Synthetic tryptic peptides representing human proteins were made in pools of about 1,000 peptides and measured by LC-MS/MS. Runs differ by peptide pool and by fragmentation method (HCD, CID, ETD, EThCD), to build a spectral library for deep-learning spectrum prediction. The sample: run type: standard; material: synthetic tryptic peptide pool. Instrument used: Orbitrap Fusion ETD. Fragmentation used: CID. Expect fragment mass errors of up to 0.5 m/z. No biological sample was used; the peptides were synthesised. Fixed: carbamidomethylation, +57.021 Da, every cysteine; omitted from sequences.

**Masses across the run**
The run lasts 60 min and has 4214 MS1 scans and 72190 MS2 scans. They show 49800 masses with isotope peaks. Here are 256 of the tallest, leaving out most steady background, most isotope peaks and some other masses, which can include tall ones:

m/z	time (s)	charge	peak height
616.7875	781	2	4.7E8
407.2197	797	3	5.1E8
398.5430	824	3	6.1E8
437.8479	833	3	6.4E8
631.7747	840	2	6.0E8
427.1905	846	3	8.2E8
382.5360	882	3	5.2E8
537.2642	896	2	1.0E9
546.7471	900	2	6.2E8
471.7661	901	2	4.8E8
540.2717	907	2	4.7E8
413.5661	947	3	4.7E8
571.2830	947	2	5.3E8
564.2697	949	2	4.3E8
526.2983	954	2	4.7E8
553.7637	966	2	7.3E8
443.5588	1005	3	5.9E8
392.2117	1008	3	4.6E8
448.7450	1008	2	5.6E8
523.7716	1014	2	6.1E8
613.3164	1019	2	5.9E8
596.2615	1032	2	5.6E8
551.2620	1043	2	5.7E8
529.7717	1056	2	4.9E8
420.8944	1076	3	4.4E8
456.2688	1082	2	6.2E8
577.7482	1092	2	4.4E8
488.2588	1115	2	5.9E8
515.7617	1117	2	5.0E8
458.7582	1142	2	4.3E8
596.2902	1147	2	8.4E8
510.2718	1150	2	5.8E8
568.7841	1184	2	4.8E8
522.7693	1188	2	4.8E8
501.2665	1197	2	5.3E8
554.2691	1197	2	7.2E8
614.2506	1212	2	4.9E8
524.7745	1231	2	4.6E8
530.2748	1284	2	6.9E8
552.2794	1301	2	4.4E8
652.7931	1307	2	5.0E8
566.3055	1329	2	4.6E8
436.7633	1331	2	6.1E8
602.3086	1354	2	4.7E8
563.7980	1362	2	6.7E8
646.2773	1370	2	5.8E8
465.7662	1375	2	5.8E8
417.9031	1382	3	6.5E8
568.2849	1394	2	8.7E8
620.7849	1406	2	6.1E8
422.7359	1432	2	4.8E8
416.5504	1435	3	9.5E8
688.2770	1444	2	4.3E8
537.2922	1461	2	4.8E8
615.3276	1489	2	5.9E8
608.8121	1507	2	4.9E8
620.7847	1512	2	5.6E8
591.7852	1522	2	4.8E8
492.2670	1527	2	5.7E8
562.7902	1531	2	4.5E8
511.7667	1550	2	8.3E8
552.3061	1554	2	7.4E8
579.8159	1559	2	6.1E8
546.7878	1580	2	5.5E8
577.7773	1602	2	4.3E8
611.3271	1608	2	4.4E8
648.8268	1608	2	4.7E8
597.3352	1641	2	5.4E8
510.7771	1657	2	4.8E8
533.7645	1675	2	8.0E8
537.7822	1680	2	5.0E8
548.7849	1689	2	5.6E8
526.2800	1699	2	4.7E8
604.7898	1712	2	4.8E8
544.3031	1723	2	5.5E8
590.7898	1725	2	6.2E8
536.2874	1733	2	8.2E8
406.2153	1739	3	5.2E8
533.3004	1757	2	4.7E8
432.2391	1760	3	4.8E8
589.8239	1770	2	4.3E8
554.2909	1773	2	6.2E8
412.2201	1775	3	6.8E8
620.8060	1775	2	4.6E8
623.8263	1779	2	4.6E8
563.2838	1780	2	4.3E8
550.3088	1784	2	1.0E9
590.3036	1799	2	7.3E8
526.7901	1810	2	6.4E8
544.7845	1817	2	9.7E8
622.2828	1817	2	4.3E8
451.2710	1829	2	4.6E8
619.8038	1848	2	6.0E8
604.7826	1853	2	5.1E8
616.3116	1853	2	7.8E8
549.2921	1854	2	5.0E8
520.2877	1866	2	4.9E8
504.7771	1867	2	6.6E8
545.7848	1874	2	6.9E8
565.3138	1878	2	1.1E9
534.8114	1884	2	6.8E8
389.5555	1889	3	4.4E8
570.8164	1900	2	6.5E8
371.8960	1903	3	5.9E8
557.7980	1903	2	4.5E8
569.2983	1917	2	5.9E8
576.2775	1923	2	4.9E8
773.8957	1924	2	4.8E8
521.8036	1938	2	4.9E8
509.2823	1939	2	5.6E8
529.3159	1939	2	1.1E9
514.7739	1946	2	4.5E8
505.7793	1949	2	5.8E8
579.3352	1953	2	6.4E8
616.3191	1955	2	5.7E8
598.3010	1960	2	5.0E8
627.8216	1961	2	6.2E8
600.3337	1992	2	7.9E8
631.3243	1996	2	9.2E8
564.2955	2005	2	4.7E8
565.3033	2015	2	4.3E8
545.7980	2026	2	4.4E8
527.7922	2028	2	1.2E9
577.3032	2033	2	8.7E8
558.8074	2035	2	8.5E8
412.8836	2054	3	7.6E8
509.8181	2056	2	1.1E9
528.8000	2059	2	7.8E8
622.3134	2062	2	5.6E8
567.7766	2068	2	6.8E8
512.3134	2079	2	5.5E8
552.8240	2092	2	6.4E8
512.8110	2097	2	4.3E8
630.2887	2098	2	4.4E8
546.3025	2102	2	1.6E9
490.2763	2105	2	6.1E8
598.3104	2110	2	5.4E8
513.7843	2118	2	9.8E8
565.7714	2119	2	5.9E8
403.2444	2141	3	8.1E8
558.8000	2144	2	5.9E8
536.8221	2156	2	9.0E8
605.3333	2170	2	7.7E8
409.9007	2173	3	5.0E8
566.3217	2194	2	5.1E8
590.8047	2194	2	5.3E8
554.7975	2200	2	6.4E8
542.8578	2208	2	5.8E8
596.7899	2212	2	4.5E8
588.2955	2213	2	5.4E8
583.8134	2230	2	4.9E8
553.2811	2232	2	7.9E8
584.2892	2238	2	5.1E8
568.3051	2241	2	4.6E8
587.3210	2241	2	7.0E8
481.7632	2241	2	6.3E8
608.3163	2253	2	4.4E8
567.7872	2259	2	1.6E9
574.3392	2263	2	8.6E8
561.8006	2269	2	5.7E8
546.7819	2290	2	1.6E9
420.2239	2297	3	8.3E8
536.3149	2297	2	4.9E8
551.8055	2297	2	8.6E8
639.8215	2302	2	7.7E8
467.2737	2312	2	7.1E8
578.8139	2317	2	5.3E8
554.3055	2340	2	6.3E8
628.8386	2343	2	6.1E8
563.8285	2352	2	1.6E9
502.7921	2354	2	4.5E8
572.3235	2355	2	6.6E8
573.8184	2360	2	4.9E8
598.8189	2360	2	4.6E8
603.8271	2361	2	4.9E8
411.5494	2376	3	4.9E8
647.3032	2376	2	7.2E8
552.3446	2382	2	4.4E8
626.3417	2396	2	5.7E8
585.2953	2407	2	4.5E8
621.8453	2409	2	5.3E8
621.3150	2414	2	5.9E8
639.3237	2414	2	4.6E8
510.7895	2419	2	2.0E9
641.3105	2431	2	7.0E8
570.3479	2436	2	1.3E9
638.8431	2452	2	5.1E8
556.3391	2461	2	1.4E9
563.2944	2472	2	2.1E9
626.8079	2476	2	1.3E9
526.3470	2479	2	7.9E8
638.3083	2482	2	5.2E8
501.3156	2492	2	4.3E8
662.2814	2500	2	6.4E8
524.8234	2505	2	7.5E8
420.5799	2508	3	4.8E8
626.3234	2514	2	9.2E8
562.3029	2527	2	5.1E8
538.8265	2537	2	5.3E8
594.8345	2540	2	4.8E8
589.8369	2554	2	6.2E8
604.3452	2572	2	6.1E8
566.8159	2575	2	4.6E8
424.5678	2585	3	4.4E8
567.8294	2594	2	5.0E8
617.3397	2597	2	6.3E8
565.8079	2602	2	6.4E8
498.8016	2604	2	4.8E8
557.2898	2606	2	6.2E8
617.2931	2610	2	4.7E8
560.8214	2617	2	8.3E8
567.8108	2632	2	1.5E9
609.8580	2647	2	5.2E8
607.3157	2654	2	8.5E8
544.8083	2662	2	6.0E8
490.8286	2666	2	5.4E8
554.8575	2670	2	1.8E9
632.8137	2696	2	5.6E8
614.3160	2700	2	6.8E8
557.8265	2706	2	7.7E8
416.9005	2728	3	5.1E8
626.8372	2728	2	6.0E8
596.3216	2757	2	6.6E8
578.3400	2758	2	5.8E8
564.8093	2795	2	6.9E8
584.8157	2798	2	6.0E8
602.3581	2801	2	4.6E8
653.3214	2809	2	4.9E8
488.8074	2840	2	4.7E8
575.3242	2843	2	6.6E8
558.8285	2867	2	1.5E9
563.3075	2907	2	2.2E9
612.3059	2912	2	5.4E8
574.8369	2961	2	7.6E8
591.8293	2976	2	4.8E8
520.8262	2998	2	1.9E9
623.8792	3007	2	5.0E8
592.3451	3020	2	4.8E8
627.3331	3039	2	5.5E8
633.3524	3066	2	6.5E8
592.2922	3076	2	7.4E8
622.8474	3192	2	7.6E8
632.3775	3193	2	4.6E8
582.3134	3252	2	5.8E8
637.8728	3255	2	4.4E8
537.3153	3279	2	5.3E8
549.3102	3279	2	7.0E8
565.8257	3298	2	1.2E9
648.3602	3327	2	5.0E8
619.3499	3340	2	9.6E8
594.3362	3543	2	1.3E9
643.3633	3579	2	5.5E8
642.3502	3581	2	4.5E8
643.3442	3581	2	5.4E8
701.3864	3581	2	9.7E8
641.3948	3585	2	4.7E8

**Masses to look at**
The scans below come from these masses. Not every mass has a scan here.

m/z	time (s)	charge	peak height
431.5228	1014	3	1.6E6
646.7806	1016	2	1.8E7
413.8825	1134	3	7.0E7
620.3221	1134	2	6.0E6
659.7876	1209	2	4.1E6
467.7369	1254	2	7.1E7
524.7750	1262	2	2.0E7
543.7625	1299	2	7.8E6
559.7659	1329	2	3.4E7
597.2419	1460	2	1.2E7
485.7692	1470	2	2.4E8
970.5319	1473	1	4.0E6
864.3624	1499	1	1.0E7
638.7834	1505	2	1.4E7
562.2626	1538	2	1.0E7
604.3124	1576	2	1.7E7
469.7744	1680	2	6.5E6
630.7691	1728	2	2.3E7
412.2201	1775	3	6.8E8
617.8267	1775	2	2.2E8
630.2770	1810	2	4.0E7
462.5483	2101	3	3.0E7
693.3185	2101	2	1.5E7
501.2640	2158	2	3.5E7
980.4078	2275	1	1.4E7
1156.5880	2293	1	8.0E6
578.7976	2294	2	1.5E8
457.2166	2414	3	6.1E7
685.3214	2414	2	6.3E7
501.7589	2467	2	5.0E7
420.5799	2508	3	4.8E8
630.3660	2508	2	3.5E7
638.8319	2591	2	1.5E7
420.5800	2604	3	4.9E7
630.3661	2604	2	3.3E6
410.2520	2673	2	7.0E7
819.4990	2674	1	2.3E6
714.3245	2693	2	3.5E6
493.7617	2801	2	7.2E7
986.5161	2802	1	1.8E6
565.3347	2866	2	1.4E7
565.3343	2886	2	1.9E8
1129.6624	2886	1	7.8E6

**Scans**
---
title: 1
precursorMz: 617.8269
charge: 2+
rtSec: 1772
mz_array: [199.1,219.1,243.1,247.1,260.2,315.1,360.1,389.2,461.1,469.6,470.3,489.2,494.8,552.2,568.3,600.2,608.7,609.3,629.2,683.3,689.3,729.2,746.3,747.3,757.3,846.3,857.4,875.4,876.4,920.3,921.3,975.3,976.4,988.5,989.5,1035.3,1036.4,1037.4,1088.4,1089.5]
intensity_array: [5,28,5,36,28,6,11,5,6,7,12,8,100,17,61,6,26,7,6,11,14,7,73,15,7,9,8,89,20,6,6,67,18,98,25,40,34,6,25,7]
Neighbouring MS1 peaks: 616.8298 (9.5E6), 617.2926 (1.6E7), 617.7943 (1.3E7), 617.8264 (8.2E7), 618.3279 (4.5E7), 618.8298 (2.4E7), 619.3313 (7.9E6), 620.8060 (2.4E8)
Assigned peaks:
* 260.2 = y2 +LK
* 389.2 = y3 +E
* 552.2 = y4 +Y
* 689.3 = y5 +H
* 746.3 = y6 +G
* 875.4 = y7 +E
* 988.5 = y8 +I
* 494.8 = y8^2
* 568.3 = y9^2 +F
* 247.1 = b2 +VF
* 360.1 = b3 +I
* 489.2 = b4 +E
* 683.3 = b6 +GH
* 846.3 = b7 +Y
* 975.3 = b8 +E
* 1088.4 = b9 +L
* 243.1 = y2-NH3
* 729.2 = y6-NH3
* 857.4 = y7-H2O
* 219.1 = a2
* 461.1 = a4
* 608.7 = prec-H2O^2
* 747.3 = y6 M+1
* 876.4 = y7 M+1
* 976.4 = b8 M+1
* 989.5 = y8 M+1
* 1089.5 = b9 M+1
First choice: VFIEGHYELK
Chance of being right: 0.99
Alternative assignments: -

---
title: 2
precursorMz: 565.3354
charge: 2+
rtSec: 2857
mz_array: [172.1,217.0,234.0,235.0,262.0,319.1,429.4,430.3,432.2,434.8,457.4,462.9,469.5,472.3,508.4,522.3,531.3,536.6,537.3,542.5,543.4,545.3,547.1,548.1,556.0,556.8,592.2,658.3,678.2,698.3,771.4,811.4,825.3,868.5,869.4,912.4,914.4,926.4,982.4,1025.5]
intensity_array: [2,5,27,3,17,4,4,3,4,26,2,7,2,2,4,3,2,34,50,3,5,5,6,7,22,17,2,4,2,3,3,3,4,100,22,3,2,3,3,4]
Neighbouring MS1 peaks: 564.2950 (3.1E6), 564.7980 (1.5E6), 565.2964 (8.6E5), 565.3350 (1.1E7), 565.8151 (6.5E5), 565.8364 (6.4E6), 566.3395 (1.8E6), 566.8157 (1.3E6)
Assigned peaks:
* 319.1 = y3 +DGK
* 432.2 = y4 +I
* 545.3 = y5 +L
* 658.3 = y6 +I
* 771.4 = y7 +I
* 868.5 = y8 +P
* 434.8 = y8^2
* 508.4 = y9^2 +F
* 262.0 = b2 +NF
* 472.3 = b4 +PI
* 698.3 = b6 +IL
* 811.4 = b7 +I
* 926.4 = b8 +D
* 234.0 = a2
* 556.0 = prec-H2O^2
* 869.4 = y8 M+1
First choice: NFPIILIDGK
Chance of being right: 0.99
Alternative assignments: -

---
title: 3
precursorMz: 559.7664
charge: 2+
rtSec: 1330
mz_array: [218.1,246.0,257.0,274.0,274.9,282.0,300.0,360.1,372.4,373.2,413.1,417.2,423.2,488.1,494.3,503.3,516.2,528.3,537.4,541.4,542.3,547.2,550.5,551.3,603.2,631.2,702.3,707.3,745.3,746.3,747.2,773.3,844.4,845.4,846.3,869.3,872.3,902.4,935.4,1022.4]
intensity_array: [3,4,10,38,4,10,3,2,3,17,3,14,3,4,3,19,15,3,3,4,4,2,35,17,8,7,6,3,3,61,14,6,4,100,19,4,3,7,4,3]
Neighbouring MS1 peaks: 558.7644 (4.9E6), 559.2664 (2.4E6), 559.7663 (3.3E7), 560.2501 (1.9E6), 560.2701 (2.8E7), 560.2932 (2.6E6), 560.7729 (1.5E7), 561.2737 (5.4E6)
Assigned peaks:
* 360.1 = y3 +GQR
* 417.2 = y4 +G
* 516.2 = y5 +V
* 631.2 = y6 +D
* 746.3 = y7 +N(+0.98)
* 845.4 = y8 +V
* 423.2 = y8^2
* 503.3 = y9^2 +C
* 274.0 = b2 +LC
* 373.2 = b3 +V
* 488.1 = b4 +N(+0.98)
* 603.2 = b5 +D
* 702.3 = b6 +V
* 257.0 = b2-NH3
* 246.0 = a2
* 550.5 = prec-H2O^2
* 747.2 = y7 M+1
* 846.3 = y8 M+1
First choice: LCVN(+0.98)DVGGQR
Chance of being right: 0.99
Alternative assignments: -

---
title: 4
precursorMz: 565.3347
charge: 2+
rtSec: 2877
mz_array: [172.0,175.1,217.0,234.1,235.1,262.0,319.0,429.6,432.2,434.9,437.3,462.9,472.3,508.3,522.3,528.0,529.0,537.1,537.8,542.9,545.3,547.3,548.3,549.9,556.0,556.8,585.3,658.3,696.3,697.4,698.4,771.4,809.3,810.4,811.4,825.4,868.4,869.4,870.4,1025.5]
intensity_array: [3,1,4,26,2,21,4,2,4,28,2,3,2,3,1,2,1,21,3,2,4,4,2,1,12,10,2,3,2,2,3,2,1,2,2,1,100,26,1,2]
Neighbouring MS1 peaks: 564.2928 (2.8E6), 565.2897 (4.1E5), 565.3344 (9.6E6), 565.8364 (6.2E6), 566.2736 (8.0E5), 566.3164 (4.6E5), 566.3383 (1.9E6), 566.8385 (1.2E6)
Same precursor as scan 2 and at about the same time. Recurring here: scan 2's b7, y3, y4, y5, y6, y8, y8^2 and y9^2.
Assigned peaks:
* 319.0 = y3 +DGK
* 432.2 = y4 +I
* 545.3 = y5 +L
* 658.3 = y6 +I
* 868.4 = y8 +PI
* 434.9 = y8^2
* 508.3 = y9^2 +F
* 262.0 = b2 +NF
* 585.3 = b5 +PII
* 698.4 = b6 +L
* 811.4 = b7 +I
* 234.1 = a2
* 556.0 = prec-H2O^2
* 869.4 = y8 M+1
First choice: NFPIILIDGK
Chance of being right: 0.99
Alternative assignments: -

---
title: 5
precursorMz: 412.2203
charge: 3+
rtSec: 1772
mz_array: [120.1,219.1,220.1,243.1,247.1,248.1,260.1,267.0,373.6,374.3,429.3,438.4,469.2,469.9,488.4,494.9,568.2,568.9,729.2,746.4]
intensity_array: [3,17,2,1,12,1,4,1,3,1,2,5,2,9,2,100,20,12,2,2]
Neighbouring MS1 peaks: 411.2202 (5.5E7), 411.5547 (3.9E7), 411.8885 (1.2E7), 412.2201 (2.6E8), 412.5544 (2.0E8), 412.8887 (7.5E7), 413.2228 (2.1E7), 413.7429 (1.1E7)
Same neutral mass as scan 1, at another charge and at about the same time. Shared peaks include that scan's b2, y2, y6, y8^2 and y9^2.
Assigned peaks:
* 260.1 = y2 +LK
* 746.4 = y6
* 373.6 = y6^2
* 438.4 = y7^2 +E
* 494.9 = y8^2 +I
* 568.2 = y9^2 +F
* 247.1 = b2 +VF
* 729.2 = y6-NH3
* 429.3 = y7-H2O^2
* 219.1 = a2
* 120.1 = immonium F
First choice: VFIEGHYELK
Chance of being right: 0.99
Alternative assignments: -

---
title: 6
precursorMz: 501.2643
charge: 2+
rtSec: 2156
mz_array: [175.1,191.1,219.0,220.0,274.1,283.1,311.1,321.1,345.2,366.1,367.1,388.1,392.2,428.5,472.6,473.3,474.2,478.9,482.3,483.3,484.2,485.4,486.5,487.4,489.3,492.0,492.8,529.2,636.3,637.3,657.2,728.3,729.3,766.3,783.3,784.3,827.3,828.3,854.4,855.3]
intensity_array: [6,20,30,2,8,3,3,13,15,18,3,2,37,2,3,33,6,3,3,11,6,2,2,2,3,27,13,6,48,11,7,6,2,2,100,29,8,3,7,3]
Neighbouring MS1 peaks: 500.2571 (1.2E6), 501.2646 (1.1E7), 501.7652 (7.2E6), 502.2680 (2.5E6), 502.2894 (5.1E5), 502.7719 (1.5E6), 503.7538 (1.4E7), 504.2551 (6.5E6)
Assigned peaks:
* 175.1 = y1 +R
* 274.1 = y2 +V
* 345.2 = y3 +A
* 473.3 = y4 +Q
* 636.3 = y5 +Y
* 783.3 = y6 +F
* 392.2 = y6^2
* 854.4 = y7 +A
* 219.0 = b2 +FA
* 366.1 = b3 +F
* 529.2 = b4 +Y
* 657.2 = b5 +Q
* 728.3 = b6 +A
* 827.3 = b7 +V
* 766.3 = y6-NH3
* 191.1 = a2
* 492.0 = prec-H2O^2
* 367.1 = b3 M+1
* 474.2 = y4 M+1
* 637.3 = y5 M+1
* 729.3 = b6 M+1
* 784.3 = y6 M+1
* 828.3 = b7 M+1
* 855.3 = y7 M+1
First choice: FAFYQAVR
Chance of being right: 0.99
Alternative assignments: -

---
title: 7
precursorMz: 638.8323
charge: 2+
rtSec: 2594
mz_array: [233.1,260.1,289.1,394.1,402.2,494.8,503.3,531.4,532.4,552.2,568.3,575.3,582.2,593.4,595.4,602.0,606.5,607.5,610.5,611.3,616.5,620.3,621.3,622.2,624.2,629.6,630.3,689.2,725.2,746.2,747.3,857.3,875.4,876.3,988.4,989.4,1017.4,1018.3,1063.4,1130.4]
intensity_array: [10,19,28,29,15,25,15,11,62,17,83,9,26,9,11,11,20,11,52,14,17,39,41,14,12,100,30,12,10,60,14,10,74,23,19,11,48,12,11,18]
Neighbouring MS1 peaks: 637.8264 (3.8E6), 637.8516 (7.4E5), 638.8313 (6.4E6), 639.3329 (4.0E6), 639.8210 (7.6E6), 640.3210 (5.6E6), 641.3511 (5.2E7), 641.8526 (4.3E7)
Relative to scan 1, the neutral mass is about 42.01 Da heavier. The peaks in common include that scan's y2, y4, y5, y6, y7, y8, y8^2 and y9^2. Shifted by that mass: scan 1's b2 to 289.1, b3 to 402.2, b6 to 725.2, b8 to 1017.4, b9 to 1130.4.
Assigned peaks:
* 260.1 = y2 +LK
* 552.2 = y4 +YE
* 689.2 = y5 +H
* 746.2 = y6 +G
* 875.4 = y7 +E
* 988.4 = y8 +I
* 494.8 = y8^2
* 568.3 = y9^2 +F
* 289.1 = b2 +(+42.01)-VF
* 402.2 = b3 +I
* 725.2 = b6 +EGH
* 1017.4 = b8 +YE
* 1130.4 = b9 +L
* 857.3 = y7-H2O
* 503.3 = a4
* 629.6 = prec-H2O^2
* 747.3 = y6 M+1
* 876.3 = y7 M+1
* 989.4 = y8 M+1
* 1018.3 = b8 M+1
First choice: (+42.01)-VFIEGHYELK
Chance of being right: 0.80
Alternative assignments: -

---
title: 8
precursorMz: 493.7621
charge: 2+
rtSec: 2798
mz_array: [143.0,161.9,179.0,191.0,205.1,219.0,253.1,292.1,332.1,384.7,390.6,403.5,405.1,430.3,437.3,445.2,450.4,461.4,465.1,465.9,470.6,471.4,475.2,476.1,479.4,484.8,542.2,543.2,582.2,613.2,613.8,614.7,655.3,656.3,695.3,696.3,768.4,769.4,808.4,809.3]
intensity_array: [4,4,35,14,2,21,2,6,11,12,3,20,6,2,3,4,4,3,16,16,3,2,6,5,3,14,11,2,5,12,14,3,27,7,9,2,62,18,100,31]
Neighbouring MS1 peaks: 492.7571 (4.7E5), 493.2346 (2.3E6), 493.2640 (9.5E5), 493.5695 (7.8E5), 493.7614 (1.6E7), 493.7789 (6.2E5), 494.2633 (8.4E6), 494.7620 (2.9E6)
Assigned peaks:
* 179.0 = y1 +C
* 292.1 = y2 +L
* 405.1 = y3 +L
* 542.2 = y4 +H
* 655.3 = y5 +L
* 768.4 = y6 +I
* 384.7 = y6^2
* 450.4 = y7^2 +M
* 219.0 = b2 +SM
* 332.1 = b3 +I
* 445.2 = b4 +L
* 582.2 = b5 +H
* 695.3 = b6 +L
* 808.4 = b7 +L
* 161.9 = y1-NH3
* 191.0 = a2
* 484.8 = prec-H2O^2
* 543.2 = y4 M+1
* 656.3 = y5 M+1
* 696.3 = b6 M+1
* 769.4 = y6 M+1
* 809.3 = b7 M+1
First choice: SMILHLLC
Chance of being right: 0.99
Alternative assignments: -

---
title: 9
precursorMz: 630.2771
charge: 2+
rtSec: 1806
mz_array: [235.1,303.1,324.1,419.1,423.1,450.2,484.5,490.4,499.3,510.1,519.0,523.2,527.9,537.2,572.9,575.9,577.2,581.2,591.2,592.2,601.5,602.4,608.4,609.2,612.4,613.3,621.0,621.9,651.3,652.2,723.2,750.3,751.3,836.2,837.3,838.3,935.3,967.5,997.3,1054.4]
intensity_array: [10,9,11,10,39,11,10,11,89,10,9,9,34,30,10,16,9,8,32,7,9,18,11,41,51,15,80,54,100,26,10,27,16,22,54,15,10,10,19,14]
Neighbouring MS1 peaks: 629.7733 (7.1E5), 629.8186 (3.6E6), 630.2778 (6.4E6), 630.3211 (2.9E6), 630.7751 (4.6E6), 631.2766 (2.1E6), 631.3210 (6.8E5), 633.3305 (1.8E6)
Assigned peaks:
* 303.1 = y2 +QR
* 450.2 = y3 +F
* 537.2 = y4 +S
* 651.3 = y5 +N
* 750.3 = y6 +V
* 837.3 = y7 +S
* 419.1 = y7^2
* 997.3 = y8 +C
* 499.3 = y8^2
* 572.9 = y9^2 +F
* 423.1 = b3 +DFC
* 510.1 = b4 +S
* 609.2 = b5 +V
* 723.2 = b6 +N
* 591.2 = b5-H2O
* 235.1 = a2
* 621.0 = prec-H2O^2
* 592.2 = b5-H2O M+1
* 652.2 = y5 M+1
* 751.3 = y6 M+1
* 838.3 = y7 M+1
First choice: DFCSVNSFQR
Chance of being right: 0.99
Alternative assignments: -

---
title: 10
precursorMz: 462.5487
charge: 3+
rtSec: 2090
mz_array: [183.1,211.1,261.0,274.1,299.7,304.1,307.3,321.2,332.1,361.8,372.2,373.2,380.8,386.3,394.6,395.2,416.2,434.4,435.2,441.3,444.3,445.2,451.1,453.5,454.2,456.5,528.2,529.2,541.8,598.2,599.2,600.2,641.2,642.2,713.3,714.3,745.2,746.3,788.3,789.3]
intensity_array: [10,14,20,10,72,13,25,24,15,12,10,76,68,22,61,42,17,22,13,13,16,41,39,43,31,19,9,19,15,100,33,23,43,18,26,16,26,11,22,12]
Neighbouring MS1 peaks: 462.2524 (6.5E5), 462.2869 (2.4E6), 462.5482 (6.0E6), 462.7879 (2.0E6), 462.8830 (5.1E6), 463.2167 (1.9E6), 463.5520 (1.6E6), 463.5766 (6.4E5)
Assigned peaks:
* 304.1 = y2 +ER
* 451.1 = y3 +M(+15.99)
* 598.2 = y4 +F
* 299.7 = y4^2
* 745.2 = y5 +F
* 373.2 = y5^2
* 528.2 = b4
* 641.2 = b5 +L
* 321.2 = b5^2
* 788.3 = b6 +F
* 394.6 = b6^2
* 541.8 = b8^2 +FM(+15.99)
* 456.5 = prec-H2O^3
* 599.2 = y4 M+1
* 642.2 = b5 M+1
* 746.3 = y5 M+1
* 789.3 = b6 M+1
First choice: FHQDLFFM(+15.99)ER
Chance of being right: 0.99
Alternative assignments: -

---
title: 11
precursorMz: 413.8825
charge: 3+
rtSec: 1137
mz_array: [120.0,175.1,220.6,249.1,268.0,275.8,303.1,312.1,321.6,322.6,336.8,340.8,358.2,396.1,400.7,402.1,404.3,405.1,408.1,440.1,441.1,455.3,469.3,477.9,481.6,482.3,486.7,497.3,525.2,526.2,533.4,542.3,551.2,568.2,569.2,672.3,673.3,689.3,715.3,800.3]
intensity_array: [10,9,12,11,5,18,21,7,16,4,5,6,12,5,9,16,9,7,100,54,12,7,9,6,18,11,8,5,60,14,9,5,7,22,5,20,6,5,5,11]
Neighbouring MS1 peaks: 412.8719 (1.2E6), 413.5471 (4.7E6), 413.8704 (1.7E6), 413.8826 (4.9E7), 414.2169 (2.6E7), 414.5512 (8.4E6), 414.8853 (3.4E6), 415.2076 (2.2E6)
Assigned peaks:
* 175.1 = y1 +R
* 303.1 = y2 +Q
* 440.1 = y3 +H
* 220.6 = y3^2
* 568.2 = y4 +Q
* 715.3 = y5 +F
* 358.2 = y5^2
* 486.7 = y8^2 +SGL
* 268.0 = b2 +(-17.03)-QR
* 525.2 = b5 +SGL
* 672.3 = b6 +F
* 336.8 = b6^2
* 800.3 = b7 +Q
* 400.7 = b7^2
* 469.3 = b8^2 +H
* 533.4 = b9^2 +Q
* 551.2 = y4-NH3
* 477.9 = y8-H2O^2
* 408.1 = prec-H2O^3
* 120.0 = immonium F
* 441.1 = y3 M+1
* 526.2 = b5 M+1
* 569.2 = y4 M+1
* 673.3 = b6 M+1
First choice: (-17.03)-QRSGLFQHQR
Chance of being right: 0.99
Alternative assignments: -

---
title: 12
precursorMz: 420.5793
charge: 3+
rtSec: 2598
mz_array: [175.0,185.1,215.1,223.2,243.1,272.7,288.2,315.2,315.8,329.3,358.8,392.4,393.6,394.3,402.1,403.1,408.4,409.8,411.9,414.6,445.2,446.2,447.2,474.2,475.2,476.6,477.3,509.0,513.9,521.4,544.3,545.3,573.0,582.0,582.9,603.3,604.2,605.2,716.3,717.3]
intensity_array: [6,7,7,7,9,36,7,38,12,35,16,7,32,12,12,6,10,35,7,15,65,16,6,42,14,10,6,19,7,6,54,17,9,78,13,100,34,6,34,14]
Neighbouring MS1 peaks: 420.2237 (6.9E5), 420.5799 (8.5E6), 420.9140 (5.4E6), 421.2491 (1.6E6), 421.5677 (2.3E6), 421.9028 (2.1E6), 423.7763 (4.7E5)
Assigned peaks:
* 175.0 = y1 +R
* 288.2 = y2 +L
* 474.2 = y3 +W
* 603.3 = y4 +E
* 716.3 = y5 +I
* 358.8 = y5^2
* 408.4 = y6^2 +V
* 476.6 = y7^2 +H
* 582.0 = y9^2 +PL
* 445.2 = b4
* 223.2 = b4^2
* 544.3 = b5 +V
* 272.7 = b5^2
* 329.3 = b6^2 +I
* 393.6 = b7^2 +E
* 573.0 = y9-H2O^2
* 414.6 = prec-H2O^3
* 446.2 = b4 M+1
* 475.2 = y3 M+1
* 545.3 = b5 M+1
* 604.2 = y4 M+1
* 717.3 = y5 M+1
First choice: PPLHVIEWLR
Chance of being right: 0.99
Alternative assignments: -

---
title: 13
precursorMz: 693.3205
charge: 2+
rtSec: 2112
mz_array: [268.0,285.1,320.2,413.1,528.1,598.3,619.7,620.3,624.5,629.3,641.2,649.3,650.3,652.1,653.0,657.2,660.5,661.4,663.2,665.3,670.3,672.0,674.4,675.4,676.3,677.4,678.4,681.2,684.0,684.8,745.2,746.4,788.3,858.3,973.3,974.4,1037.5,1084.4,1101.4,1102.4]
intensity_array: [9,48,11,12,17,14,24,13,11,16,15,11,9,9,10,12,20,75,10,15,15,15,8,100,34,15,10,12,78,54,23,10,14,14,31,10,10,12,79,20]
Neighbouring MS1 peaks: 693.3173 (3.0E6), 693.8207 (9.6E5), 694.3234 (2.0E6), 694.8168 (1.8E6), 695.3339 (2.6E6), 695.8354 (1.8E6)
Same neutral mass as scan 10, at another charge and at about the same time. Recurring here: scan 10's b4, b5, b6, y4 and y5.
Assigned peaks:
* 598.3 = y4
* 745.2 = y5 +F
* 858.3 = y6 +L
* 973.3 = y7 +D
* 1101.4 = y8 +Q
* 619.7 = y9^2 +H
* 285.1 = b2 +FH
* 413.1 = b3 +Q
* 528.1 = b4 +D
* 641.2 = b5 +L
* 788.3 = b6 +F
* 1084.4 = y8-NH3
* 684.0 = prec-H2O^2
* 746.4 = y5 M+1
* 974.4 = y7 M+1
* 1102.4 = y8 M+1
First choice: FHQDLFFM(+15.99)ER
Chance of being right: 0.99
Alternative assignments: -

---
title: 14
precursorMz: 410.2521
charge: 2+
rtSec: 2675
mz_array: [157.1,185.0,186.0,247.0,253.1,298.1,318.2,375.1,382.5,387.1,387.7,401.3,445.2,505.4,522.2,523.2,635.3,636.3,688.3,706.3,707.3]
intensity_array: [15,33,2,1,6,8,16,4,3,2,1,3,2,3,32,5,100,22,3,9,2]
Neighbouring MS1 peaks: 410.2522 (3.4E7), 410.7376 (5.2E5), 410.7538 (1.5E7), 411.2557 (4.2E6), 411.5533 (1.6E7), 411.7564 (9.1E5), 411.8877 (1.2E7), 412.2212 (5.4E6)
Assigned peaks:
* 247.0 = y2 +DL
* 375.1 = y3 +K
* 522.2 = y4 +F
* 635.3 = y5 +I
* 318.2 = y5^2
* 706.3 = y6 +A
* 185.0 = b2 +LA
* 298.1 = b3 +I
* 445.2 = b4 +F
* 157.1 = a2
* 401.3 = prec-H2O^2
* 523.2 = y4 M+1
* 636.3 = y5 M+1
* 707.3 = y6 M+1
First choice: LAIFKDL
Chance of being right: 0.99
Alternative assignments: -

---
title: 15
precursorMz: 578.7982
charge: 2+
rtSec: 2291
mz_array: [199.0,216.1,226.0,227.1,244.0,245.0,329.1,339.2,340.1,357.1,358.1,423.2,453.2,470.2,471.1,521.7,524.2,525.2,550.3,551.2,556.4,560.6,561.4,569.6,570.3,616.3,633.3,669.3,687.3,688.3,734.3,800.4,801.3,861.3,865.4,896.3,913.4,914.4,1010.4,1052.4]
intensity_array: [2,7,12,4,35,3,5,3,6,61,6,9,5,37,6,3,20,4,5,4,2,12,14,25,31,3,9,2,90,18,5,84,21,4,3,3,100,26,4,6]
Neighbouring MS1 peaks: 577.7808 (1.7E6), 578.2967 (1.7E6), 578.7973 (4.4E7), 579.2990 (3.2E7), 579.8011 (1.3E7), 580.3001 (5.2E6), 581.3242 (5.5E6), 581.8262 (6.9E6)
Assigned peaks:
* 423.2 = y3 +FEK
* 524.2 = y4 +T
* 687.3 = y5 +Y
* 800.4 = y6 +L
* 913.4 = y7 +L
* 521.7 = y8^2 +E
* 244.0 = b2 +NE
* 357.1 = b3 +L
* 470.2 = b4 +L
* 633.3 = b5 +Y
* 734.3 = b6 +T
* 1010.4 = b8 +FE
* 669.3 = y5-H2O
* 896.3 = y7-NH3
* 226.0 = b2-H2O
* 339.2 = b3-H2O
* 340.1 = b3-NH3
* 453.2 = b4-NH3
* 616.3 = b5-NH3
* 216.1 = a2
* 329.1 = a3
* 569.6 = prec-H2O^2
* 358.1 = b3 M+1
* 471.1 = b4 M+1
* 525.2 = y4 M+1
* 688.3 = y5 M+1
* 801.3 = y6 M+1
* 914.4 = y7 M+1
First choice: NELLYTFEK
Chance of being right: 0.99
Alternative assignments: -

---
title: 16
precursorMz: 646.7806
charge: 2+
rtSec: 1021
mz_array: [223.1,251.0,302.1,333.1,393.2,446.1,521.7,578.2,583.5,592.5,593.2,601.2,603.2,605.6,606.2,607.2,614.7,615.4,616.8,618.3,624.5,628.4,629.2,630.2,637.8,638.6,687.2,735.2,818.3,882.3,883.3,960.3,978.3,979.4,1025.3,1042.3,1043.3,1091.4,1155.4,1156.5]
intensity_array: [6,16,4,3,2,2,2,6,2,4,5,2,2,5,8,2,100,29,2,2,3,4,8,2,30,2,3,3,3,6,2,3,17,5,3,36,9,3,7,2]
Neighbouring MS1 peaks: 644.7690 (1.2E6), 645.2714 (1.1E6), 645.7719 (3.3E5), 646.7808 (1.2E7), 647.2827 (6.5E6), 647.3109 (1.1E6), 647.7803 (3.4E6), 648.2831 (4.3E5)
Assigned peaks:
* 333.1 = y3 +GTR
* 446.1 = y4 +L
* 606.2 = y5 +C
* 735.2 = y6 +E
* 882.3 = y7 +M(+15.99)
* 1042.3 = y8 +C
* 521.7 = y8^2
* 1155.4 = y9 +L
* 578.2 = y9^2
* 251.0 = b2 +HL
* 687.2 = b5 +CM(+15.99)E
* 960.3 = b7 +CL
* 1025.3 = y8-NH3
* 393.2 = b3-H2O
* 223.1 = a2
* 637.8 = prec-H2O^2
* 607.2 = y5 M+1
* 883.3 = y7 M+1
* 1043.3 = y8 M+1
* 1156.5 = y9 M+1
First choice: HLCM(+15.99)ECLGTR
Chance of being right: 0.99
Alternative assignments: -

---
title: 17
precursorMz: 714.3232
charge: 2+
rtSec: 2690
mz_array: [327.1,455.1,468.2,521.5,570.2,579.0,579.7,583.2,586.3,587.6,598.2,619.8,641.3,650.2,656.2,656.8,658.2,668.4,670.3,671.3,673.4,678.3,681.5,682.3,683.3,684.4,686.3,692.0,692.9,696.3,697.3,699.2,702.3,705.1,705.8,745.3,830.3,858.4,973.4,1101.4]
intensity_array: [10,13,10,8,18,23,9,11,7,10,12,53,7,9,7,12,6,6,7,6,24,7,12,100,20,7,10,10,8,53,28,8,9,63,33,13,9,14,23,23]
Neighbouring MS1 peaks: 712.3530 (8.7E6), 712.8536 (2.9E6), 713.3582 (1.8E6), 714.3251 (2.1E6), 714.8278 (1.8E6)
Compared with scan 13, this peptide measures about 42.01 Da heavier. The peaks in common include that scan's y4, y5, y6, y7, y8 and y9^2. Moved by the same mass: scan 13's b2 to 327.1, b3 to 455.1, b4 to 570.2, b5 to 683.3, b6 to 830.3.
Assigned peaks:
* 598.2 = y4
* 745.3 = y5 +F
* 858.4 = y6 +L
* 973.4 = y7 +D
* 1101.4 = y8 +Q
* 619.8 = y9^2 +H
* 327.1 = b2 +(+42.01)-FH
* 455.1 = b3 +Q
* 570.2 = b4 +D
* 683.3 = b5 +L
* 830.3 = b6 +F
* 705.1 = prec-H2O^2
* 684.4 = b5 M+1
First choice: (+42.01)-FHQDLFFM(+15.99)ER
Chance of being right: 0.90
Alternative assignments: -

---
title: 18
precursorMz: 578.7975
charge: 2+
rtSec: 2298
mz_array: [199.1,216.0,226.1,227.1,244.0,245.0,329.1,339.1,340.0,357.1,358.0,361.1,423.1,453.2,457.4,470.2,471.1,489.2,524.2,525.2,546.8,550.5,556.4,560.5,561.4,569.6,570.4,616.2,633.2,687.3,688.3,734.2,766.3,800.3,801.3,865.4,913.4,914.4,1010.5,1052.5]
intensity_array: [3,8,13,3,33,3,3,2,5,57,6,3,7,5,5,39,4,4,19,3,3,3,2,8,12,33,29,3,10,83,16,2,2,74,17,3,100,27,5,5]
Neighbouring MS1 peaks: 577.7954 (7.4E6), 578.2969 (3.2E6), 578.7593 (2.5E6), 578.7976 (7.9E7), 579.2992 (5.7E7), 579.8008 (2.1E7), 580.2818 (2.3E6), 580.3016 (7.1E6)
Same precursor as scan 15 and at about the same time. The peaks in common include scan 15's b5, b6, b8, y3, y4, y5, y6 and y7.
Assigned peaks:
* 423.1 = y3 +FEK
* 524.2 = y4 +T
* 687.3 = y5 +Y
* 800.3 = y6 +L
* 913.4 = y7 +L
* 457.4 = y7^2
* 244.0 = b2 +NE
* 357.1 = b3 +L
* 470.2 = b4 +L
* 633.2 = b5 +Y
* 734.2 = b6 +T
* 1010.5 = b8 +FE
* 226.1 = b2-H2O
* 339.1 = b3-H2O
* 340.0 = b3-NH3
* 453.2 = b4-NH3
* 616.2 = b5-NH3
* 216.0 = a2
* 329.1 = a3
* 569.6 = prec-H2O^2
* 358.0 = b3 M+1
* 471.1 = b4 M+1
* 525.2 = y4 M+1
* 688.3 = y5 M+1
* 801.3 = y6 M+1
* 914.4 = y7 M+1
First choice: NELLYTFEK
Chance of being right: 0.99
Alternative assignments: -

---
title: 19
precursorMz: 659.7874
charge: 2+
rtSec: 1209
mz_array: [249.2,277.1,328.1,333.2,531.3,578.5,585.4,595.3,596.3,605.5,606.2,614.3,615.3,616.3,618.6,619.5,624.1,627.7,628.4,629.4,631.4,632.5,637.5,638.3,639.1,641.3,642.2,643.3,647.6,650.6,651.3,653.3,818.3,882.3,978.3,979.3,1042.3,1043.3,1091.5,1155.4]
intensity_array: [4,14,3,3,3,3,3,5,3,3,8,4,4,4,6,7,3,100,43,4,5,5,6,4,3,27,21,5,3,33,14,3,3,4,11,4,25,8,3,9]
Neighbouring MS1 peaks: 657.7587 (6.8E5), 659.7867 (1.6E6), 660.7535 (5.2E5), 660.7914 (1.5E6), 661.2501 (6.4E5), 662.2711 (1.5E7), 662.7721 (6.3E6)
Relative to scan 16, the neutral mass is about 26.01 Da heavier. Recurring here: that scan's y3, y5, y7, y8 and y9. Moved by the same mass: scan 16's b2 to 277.1.
Assigned peaks:
* 333.2 = y3 +GTR
* 606.2 = y5 +CL
* 882.3 = y7 +M(+15.99)E
* 1042.3 = y8 +C
* 1155.4 = y9 +L
* 277.1 = b2 +(+26.02)-HL
* 1043.3 = b8
* 249.2 = a2
* 650.6 = prec-H2O^2
First choice: (+26.02)-HLCM(+15.99)ECLGTR
Chance of being right: 0.85
Alternative assignments: -

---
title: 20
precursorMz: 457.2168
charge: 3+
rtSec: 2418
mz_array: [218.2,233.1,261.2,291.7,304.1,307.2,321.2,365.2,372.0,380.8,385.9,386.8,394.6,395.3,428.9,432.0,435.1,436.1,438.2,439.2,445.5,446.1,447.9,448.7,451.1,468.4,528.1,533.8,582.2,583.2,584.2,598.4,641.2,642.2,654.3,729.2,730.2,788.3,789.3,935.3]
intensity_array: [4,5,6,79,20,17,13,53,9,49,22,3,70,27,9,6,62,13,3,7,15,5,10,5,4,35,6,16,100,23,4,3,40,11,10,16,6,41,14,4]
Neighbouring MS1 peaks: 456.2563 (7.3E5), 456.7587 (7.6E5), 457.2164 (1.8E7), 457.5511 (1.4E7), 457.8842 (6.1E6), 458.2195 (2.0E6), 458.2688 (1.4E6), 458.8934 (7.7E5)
Compared with scan 10, the neutral mass is about 16.00 Da lighter. Shared peaks include that scan's b4, b5, b5^2, b6, b6^2 and y2. Shifted by that mass, divided by the ion's charge: that scan's b8^2 to 533.8, y3 to 435.1, y4 to 582.2, y4^2 to 291.7, y5 to 729.2.
Assigned peaks:
* 304.1 = y2 +ER
* 435.1 = y3 +M
* 218.2 = y3^2
* 582.2 = y4 +F
* 291.7 = y4^2
* 729.2 = y5 +F
* 365.2 = y5^2
* 528.1 = b4
* 641.2 = b5 +L
* 321.2 = b5^2
* 788.3 = b6 +F
* 394.6 = b6^2
* 935.3 = b7 +F
* 468.4 = b7^2
* 533.8 = b8^2 +M
* 598.4 = b9^2 +E
* 385.9 = b6-H2O^2
* 436.1 = y3 M+1
* 583.2 = y4 M+1
* 642.2 = b5 M+1
* 730.2 = y5 M+1
* 789.3 = b6 M+1
First choice: FHQDLFFMER
Chance of being right: 0.99
Alternative assignments: -

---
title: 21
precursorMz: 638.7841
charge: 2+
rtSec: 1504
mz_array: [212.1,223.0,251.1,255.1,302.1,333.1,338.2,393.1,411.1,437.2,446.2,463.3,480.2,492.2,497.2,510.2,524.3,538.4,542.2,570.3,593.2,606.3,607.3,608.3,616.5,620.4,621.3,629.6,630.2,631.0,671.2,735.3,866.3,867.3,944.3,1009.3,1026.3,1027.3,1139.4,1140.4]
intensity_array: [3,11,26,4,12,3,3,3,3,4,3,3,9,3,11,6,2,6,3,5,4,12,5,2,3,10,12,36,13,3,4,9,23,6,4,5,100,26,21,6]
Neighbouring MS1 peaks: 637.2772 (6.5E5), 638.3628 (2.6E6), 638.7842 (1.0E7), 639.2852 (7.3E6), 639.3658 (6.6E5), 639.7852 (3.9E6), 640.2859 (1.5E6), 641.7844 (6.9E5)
Compared with scan 16, the neutral mass is about 15.99 Da lighter. Shared peaks include scan 16's b2, y3, y4, y5 and y6. Moved by the same mass: that scan's b5 to 671.2, b7 to 944.3, y7 to 866.3, y8 to 1026.3, y9 to 1139.4.
Assigned peaks:
* 333.1 = y3 +GTR
* 446.2 = y4 +L
* 606.3 = y5 +C
* 735.3 = y6 +E
* 866.3 = y7 +M
* 1026.3 = y8 +C
* 1139.4 = y9 +L
* 570.3 = y9^2
* 251.1 = b2 +HL
* 411.1 = b3 +C
* 542.2 = b4 +M
* 671.2 = b5 +E
* 944.3 = b7 +CL
* 1009.3 = y8-NH3
* 393.1 = b3-H2O
* 524.3 = b4-H2O
* 223.0 = a2
* 629.6 = prec-H2O^2
* 607.3 = y5 M+1
* 867.3 = y7 M+1
* 1027.3 = y8 M+1
* 1140.4 = y9 M+1
First choice: HLCMECLGTR
Chance of being right: 0.99
Alternative assignments: -

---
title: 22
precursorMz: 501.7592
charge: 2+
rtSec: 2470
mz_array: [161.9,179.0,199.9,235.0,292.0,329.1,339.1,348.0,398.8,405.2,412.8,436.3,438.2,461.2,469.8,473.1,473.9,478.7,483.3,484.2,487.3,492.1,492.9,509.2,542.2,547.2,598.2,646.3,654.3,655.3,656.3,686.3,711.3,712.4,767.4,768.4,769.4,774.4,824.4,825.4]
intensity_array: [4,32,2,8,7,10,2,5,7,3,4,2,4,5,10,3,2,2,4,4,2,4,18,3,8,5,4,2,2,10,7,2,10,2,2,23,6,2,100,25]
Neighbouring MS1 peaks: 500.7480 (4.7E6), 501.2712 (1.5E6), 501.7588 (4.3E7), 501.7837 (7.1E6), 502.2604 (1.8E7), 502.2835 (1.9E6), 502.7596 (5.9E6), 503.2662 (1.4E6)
Compared with scan 8, the neutral mass is about 15.99 Da heavier. Shared peaks include scan 8's y1, y2, y3, y4, y5 and y6. Shifted by that mass: scan 8's b2 to 235.0, b3 to 348.0, b4 to 461.2, b5 to 598.2, b6 to 711.3.
Assigned peaks:
* 179.0 = y1 +C
* 292.0 = y2 +L
* 405.2 = y3 +L
* 542.2 = y4 +H
* 655.3 = y5 +L
* 768.4 = y6 +I
* 235.0 = b2 +SM(+15.99)
* 348.0 = b3 +I
* 461.2 = b4 +L
* 598.2 = b5 +H
* 711.3 = b6 +L
* 824.4 = b7 +L
* 161.9 = y1-NH3
* 492.9 = prec-H2O^2
* 712.4 = b6 M+1
* 769.4 = y6 M+1
* 825.4 = b7 M+1
First choice: SM(+15.99)ILHLLC
Chance of being right: 0.99
Alternative assignments: -

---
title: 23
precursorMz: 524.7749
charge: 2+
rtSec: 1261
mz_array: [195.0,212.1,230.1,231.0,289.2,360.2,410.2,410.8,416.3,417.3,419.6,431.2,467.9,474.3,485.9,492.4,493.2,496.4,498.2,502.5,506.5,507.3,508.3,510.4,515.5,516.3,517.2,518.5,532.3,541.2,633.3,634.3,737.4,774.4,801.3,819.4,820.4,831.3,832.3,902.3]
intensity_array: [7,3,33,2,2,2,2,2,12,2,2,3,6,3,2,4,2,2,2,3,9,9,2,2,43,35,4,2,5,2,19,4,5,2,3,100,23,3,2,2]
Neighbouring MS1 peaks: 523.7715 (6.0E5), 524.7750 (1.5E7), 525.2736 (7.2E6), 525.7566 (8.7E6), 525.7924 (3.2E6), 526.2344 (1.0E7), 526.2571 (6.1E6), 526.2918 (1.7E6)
Assigned peaks:
* 289.2 = y3 +AAK
* 360.2 = y4 +A
* 431.2 = y5 +A
* 532.3 = y6 +T
* 633.3 = y7 +T
* 819.4 = y8 +W
* 410.2 = y8^2
* 474.3 = y9^2 +Q
* 230.1 = b2 +TQ
* 416.3 = b3 +W
* 517.2 = b4 +T
* 831.3 = b8
* 902.3 = b9 +A
* 801.3 = y8-H2O
* 212.1 = b2-H2O
* 515.5 = prec-H2O^2
* 417.3 = b3 M+1
* 634.3 = y7 M+1
* 820.4 = y8 M+1
First choice: TQWTTAAAAK
Chance of being right: 0.99
Alternative assignments: -

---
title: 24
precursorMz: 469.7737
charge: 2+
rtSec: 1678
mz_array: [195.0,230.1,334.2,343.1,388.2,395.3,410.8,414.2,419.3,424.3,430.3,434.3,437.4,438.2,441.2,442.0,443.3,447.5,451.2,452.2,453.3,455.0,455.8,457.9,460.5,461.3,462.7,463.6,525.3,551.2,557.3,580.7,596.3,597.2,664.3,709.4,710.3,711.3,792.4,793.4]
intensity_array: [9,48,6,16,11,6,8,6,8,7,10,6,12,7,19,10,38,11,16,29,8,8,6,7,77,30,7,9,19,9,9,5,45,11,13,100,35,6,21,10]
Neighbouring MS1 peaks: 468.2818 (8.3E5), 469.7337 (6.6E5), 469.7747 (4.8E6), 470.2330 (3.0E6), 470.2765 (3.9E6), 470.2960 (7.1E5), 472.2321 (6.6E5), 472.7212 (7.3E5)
Assigned peaks:
* 388.2 = y3 +LQK
* 525.3 = y4 +H
* 596.3 = y5 +A
* 709.4 = y6 +L
* 419.3 = y7^2 +Q
* 230.1 = b2 +TQ
* 343.1 = b3 +L
* 414.2 = b4 +A
* 551.2 = b5 +H
* 664.3 = b6 +L
* 792.4 = b7 +Q
* 460.5 = prec-H2O^2
* 597.2 = y5 M+1
* 710.3 = y6 M+1
* 793.4 = b7 M+1
First choice: TQLAHLQK
Chance of being right: 0.99
Alternative assignments: -

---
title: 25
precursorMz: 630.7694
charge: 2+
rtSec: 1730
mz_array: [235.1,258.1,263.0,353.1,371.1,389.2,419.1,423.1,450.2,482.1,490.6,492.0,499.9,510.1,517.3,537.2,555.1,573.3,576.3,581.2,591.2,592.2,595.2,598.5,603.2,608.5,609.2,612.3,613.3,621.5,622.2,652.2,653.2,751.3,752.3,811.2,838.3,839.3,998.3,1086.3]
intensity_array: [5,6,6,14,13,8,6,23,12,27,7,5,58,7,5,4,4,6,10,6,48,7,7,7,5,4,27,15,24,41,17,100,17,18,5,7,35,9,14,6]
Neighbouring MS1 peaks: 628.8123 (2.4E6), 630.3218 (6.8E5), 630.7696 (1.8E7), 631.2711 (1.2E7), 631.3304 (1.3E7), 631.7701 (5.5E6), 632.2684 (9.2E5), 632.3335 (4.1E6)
Relative to scan 9, this peptide measures about 0.98 Da heavier. Shared peaks include scan 9's b3, b4, b5, y3, y4 and y9^2.
Assigned peaks:
* 450.2 = y3 +FQR
* 537.2 = y4 +S
* 652.2 = y5 +N(+0.98)
* 751.3 = y6 +V
* 838.3 = y7 +S
* 998.3 = y8 +C
* 499.9 = y8^2
* 573.3 = y9^2 +F
* 263.0 = b2 +DF
* 423.1 = b3 +C
* 510.1 = b4 +S
* 609.2 = b5 +V
* 811.2 = b7 +N(+0.98)S
* 1086.3 = b9 +FQ
* 490.6 = y8-H2O^2
* 492.0 = b4-H2O
* 591.2 = b5-H2O
* 235.1 = a2
* 482.1 = a4
* 581.2 = a5
* 621.5 = prec-H2O^2
* 592.2 = b5-H2O M+1
* 653.2 = y5 M+1
* 752.3 = y6 M+1
* 839.3 = y7 M+1
First choice: DFCSVN(+0.98)SFQR
Chance of being right: 0.98
Alternative assignments: -

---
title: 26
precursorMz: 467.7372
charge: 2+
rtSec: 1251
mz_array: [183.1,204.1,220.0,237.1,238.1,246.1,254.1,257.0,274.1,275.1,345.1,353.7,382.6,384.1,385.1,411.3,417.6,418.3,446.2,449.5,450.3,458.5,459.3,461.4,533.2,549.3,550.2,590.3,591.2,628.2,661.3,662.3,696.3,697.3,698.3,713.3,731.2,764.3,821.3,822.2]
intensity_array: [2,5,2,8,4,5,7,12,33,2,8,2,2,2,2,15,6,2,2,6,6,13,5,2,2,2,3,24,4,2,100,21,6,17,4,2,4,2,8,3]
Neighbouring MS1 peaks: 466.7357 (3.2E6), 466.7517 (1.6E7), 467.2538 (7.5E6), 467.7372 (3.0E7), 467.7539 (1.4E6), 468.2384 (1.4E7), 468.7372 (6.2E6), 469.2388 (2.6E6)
Assigned peaks:
* 204.1 = y2 +GK
* 446.2 = y4 +LE
* 533.2 = y5 +S
* 590.3 = y6 +G
* 661.3 = y7 +A
* 821.3 = y8 +C
* 411.3 = y8^2
* 274.1 = b2 +LC
* 345.1 = b3 +A
* 731.2 = b7
* 384.1 = b4-H2O
* 713.3 = b7-H2O
* 246.1 = a2
* 458.5 = prec-H2O^2
* 591.2 = y6 M+1
* 662.3 = y7 M+1
* 822.2 = y8 M+1
First choice: LCAGSLEGK
Chance of being right: 0.99
Alternative assignments: -

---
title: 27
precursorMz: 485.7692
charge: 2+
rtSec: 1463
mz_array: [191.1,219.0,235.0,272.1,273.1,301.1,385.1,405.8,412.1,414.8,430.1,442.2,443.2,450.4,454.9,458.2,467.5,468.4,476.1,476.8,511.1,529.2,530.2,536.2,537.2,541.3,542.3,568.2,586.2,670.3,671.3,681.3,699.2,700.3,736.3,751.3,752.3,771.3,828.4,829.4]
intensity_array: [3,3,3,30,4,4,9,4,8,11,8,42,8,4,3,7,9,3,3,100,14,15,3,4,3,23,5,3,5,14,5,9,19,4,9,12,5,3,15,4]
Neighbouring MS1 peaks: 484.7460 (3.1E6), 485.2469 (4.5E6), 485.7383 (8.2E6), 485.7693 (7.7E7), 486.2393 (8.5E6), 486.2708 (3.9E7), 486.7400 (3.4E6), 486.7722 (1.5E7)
Assigned peaks:
* 272.1 = y2 +PR
* 385.1 = y3 +L
* 442.2 = y4 +G
* 541.3 = y5 +V
* 670.3 = y6 +E
* 771.3 = y7 +T
* 828.4 = y8 +G
* 414.8 = y8^2
* 450.4 = y9^2 +A
* 301.1 = b4
* 430.1 = b5 +E
* 529.2 = b6 +V
* 586.2 = b7 +G
* 699.2 = b8 +L
* 412.1 = b5-H2O
* 511.1 = b6-H2O
* 568.2 = b7-H2O
* 681.3 = b8-H2O
* 476.8 = prec-H2O^2
* 443.2 = y4 M+1
* 530.2 = b6 M+1
* 542.3 = y5 M+1
* 700.3 = b8 M+1
* 829.4 = y8 M+1
First choice: AAGTEVGLPR
Chance of being right: 0.99
Alternative assignments: -

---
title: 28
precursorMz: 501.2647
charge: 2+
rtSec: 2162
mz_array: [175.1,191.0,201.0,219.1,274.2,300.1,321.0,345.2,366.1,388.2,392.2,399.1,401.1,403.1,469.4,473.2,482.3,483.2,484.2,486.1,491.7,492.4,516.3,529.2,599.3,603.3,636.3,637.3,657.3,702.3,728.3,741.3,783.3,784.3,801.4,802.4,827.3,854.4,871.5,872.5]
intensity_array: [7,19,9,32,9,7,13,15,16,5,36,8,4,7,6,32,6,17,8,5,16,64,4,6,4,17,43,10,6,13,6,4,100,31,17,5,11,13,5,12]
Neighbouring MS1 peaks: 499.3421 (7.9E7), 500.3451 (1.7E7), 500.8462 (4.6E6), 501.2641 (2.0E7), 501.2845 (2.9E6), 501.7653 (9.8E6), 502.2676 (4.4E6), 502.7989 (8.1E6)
Same precursor as scan 6 and at about the same time. Shared peaks include that scan's y1, y2, y3, y4, y5, y6, y6^2 and y7.
Assigned peaks:
* 175.1 = y1 +R
* 274.2 = y2 +V
* 345.2 = y3 +A
* 473.2 = y4 +Q
* 636.3 = y5 +Y
* 783.3 = y6 +F
* 392.2 = y6^2
* 854.4 = y7 +A
* 219.1 = b2 +FA
* 366.1 = b3 +F
* 529.2 = b4 +Y
* 657.3 = b5 +Q
* 728.3 = b6 +A
* 827.3 = b7 +V
* 201.0 = b2-H2O
* 191.0 = a2
* 492.4 = prec-H2O^2
* 637.3 = y5 M+1
* 784.3 = y6 M+1
First choice: FAFYQAVR
Chance of being right: 0.99
Alternative assignments: -

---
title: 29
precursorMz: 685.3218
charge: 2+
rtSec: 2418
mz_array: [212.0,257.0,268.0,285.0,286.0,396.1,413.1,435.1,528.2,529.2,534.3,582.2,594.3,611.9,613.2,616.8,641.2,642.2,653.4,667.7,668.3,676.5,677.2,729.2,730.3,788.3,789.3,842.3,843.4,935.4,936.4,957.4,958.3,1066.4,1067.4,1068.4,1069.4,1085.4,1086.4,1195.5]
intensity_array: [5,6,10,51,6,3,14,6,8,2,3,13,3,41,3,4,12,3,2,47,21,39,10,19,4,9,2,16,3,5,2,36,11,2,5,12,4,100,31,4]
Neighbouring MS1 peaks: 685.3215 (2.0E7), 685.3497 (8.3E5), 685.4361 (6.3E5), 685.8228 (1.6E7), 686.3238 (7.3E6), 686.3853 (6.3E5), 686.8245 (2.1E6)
Same neutral mass as scan 20, in a different charge state and at about the same time. Shared peaks include scan 20's b4, b5, b6, b7, y3, y4 and y5.
Assigned peaks:
* 435.1 = y3 +MER
* 582.2 = y4 +F
* 729.2 = y5 +F
* 842.3 = y6 +L
* 957.4 = y7 +D
* 1085.4 = y8 +Q
* 611.9 = y9^2 +H
* 285.0 = b2 +FH
* 413.1 = b3 +Q
* 528.2 = b4 +D
* 641.2 = b5 +L
* 788.3 = b6 +F
* 935.4 = b7 +F
* 1066.4 = b8 +M
* 1195.5 = b9 +E
* 1067.4 = y8-H2O
* 1068.4 = y8-NH3
* 268.0 = b2-NH3
* 396.1 = b3-NH3
* 257.0 = a2
* 613.2 = a5
* 676.5 = prec-H2O^2
* 677.2 = prec-NH3^2
* 529.2 = b4 M+1
* 642.2 = b5 M+1
* 730.3 = y5 M+1
* 789.3 = b6 M+1
* 843.4 = y6 M+1
* 936.4 = b7 M+1
* 958.3 = y7 M+1
* 1069.4 = y8-NH3 M+1
* 1086.4 = y8 M+1
First choice: FHQDLFFMER
Chance of being right: 0.99
Alternative assignments: -

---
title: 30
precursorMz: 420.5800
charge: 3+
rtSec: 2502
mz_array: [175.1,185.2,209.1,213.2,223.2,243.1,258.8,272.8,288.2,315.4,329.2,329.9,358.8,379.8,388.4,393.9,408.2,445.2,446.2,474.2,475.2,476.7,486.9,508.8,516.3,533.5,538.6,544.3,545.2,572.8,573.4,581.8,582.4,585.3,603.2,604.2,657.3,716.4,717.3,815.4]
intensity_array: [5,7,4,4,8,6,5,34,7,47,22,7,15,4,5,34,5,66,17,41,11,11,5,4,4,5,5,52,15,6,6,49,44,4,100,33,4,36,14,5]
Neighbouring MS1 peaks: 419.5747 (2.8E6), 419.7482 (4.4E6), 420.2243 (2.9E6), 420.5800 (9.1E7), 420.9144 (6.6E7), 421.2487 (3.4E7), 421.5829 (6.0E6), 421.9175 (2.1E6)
Same precursor as scan 12, but 2 min earlier. Recurring here: scan 12's y2, y3, y4, y5, y5^2, y6^2, y7^2 and y9^2.
Assigned peaks:
* 175.1 = y1 +R
* 288.2 = y2 +L
* 474.2 = y3 +W
* 603.2 = y4 +E
* 716.4 = y5 +I
* 358.8 = y5^2
* 815.4 = y6 +V
* 408.2 = y6^2
* 476.7 = y7^2 +H
* 533.5 = y8^2 +L
* 581.8 = y9^2 +P
* 445.2 = b4
* 223.2 = b4^2
* 544.3 = b5 +V
* 272.8 = b5^2
* 657.3 = b6 +I
* 329.2 = b6^2
* 393.9 = b7^2 +E
* 486.9 = b8^2 +W
* 585.3 = y4-H2O
* 572.8 = y9-H2O^2
* 446.2 = b4 M+1
* 475.2 = y3 M+1
* 545.2 = b5 M+1
* 604.2 = y4 M+1
* 717.3 = y5 M+1
First choice: PPLHVIEWLR
Chance of being right: 0.99
Alternative assignments: -

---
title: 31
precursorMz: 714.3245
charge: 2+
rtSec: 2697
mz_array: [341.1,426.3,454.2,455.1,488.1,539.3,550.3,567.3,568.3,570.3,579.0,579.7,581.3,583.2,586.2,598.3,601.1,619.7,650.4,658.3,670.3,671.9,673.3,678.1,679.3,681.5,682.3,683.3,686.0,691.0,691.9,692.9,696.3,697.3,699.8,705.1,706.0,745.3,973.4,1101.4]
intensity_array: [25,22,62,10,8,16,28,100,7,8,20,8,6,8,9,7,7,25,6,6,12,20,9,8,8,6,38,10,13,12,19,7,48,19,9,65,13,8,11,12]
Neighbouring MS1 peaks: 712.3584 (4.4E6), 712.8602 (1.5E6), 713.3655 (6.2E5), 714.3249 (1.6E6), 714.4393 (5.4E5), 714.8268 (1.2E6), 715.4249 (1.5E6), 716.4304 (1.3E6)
The same precursor as scan 17 and at about the same time. Shared peaks include scan 17's b4, y4, y5, y7, y8 and y9^2.
Assigned peaks:
* 598.3 = y4
* 745.3 = y5 +F
* 973.4 = y7 +DL
* 1101.4 = y8 +Q
* 619.7 = y9^2 +H
* 570.3 = b4
* 581.3 = y4-NH3
* 705.1 = prec-H2O^2
First choice: (+42.01)-FHQDLFFM(+15.99)ER
Chance of being right: 0.85
Alternative assignments: -

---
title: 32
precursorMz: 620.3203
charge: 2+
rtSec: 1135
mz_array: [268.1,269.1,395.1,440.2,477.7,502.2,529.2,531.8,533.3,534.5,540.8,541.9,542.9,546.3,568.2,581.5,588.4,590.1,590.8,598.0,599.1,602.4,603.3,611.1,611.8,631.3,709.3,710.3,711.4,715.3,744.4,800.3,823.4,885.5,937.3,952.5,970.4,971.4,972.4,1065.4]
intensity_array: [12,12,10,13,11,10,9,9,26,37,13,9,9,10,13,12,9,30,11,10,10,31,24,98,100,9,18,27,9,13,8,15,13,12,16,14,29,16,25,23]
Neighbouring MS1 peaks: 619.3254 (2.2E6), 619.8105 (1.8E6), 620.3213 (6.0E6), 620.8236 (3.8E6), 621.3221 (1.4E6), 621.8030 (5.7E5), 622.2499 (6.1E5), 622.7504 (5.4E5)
Same neutral mass as scan 11, in a different charge state and at about the same time. Shared peaks include that scan's b2, b7, y3, y4 and y5.
Assigned peaks:
* 440.2 = y3 +HQR
* 568.2 = y4 +Q
* 715.3 = y5 +F
* 885.5 = y7 +GL
* 972.4 = y8 +S
* 268.1 = b2 +(-17.03)-QR
* 800.3 = b7
* 937.3 = b8 +H
* 1065.4 = b9 +Q
* 395.1 = b4-NH3
* 611.1 = prec-H2O^2
First choice: (-17.03)-QRSGLFQHQR
Chance of being right: 0.99
Alternative assignments: -

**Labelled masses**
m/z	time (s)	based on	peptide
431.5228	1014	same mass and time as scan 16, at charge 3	HLCM(+15.99)ECLGTR
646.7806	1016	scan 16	HLCM(+15.99)ECLGTR
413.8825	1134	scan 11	(-17.03)-QRSGLFQHQR
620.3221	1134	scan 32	(-17.03)-QRSGLFQHQR
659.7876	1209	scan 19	(+26.02)-HLCM(+15.99)ECLGTR
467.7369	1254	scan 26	LCAGSLEGK
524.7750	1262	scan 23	TQWTTAAAAK
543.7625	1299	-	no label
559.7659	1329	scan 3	LCVN(+0.98)DVGGQR
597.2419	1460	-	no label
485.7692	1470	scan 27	AAGTEVGLPR
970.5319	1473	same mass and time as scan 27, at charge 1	AAGTEVGLPR
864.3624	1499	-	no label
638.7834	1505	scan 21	HLCMECLGTR
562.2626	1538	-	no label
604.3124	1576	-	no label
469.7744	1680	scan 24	TQLAHLQK
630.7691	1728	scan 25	DFCSVN(+0.98)SFQR
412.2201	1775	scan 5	VFIEGHYELK
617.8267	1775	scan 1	VFIEGHYELK
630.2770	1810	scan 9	DFCSVNSFQR
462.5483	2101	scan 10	FHQDLFFM(+15.99)ER
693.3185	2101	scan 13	FHQDLFFM(+15.99)ER
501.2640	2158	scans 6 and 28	FAFYQAVR
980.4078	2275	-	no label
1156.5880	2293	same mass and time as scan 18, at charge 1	NELLYTFEK
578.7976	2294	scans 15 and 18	NELLYTFEK
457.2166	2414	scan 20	FHQDLFFMER
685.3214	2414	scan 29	FHQDLFFMER
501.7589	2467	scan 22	SM(+15.99)ILHLLC
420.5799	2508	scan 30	PPLHVIEWLR
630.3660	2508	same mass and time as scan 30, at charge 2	PPLHVIEWLR
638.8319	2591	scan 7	(+42.01)-VFIEGHYELK (uncertain)
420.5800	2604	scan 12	PPLHVIEWLR
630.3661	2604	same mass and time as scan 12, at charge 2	PPLHVIEWLR
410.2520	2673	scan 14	LAIFKDL
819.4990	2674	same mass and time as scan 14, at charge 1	LAIFKDL
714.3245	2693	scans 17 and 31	(+42.01)-FHQDLFFM(+15.99)ER
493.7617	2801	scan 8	SMILHLLC
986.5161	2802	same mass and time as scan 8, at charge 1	SMILHLLC
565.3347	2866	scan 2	NFPIILIDGK
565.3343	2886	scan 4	NFPIILIDGK
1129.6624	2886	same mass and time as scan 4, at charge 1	NFPIILIDGK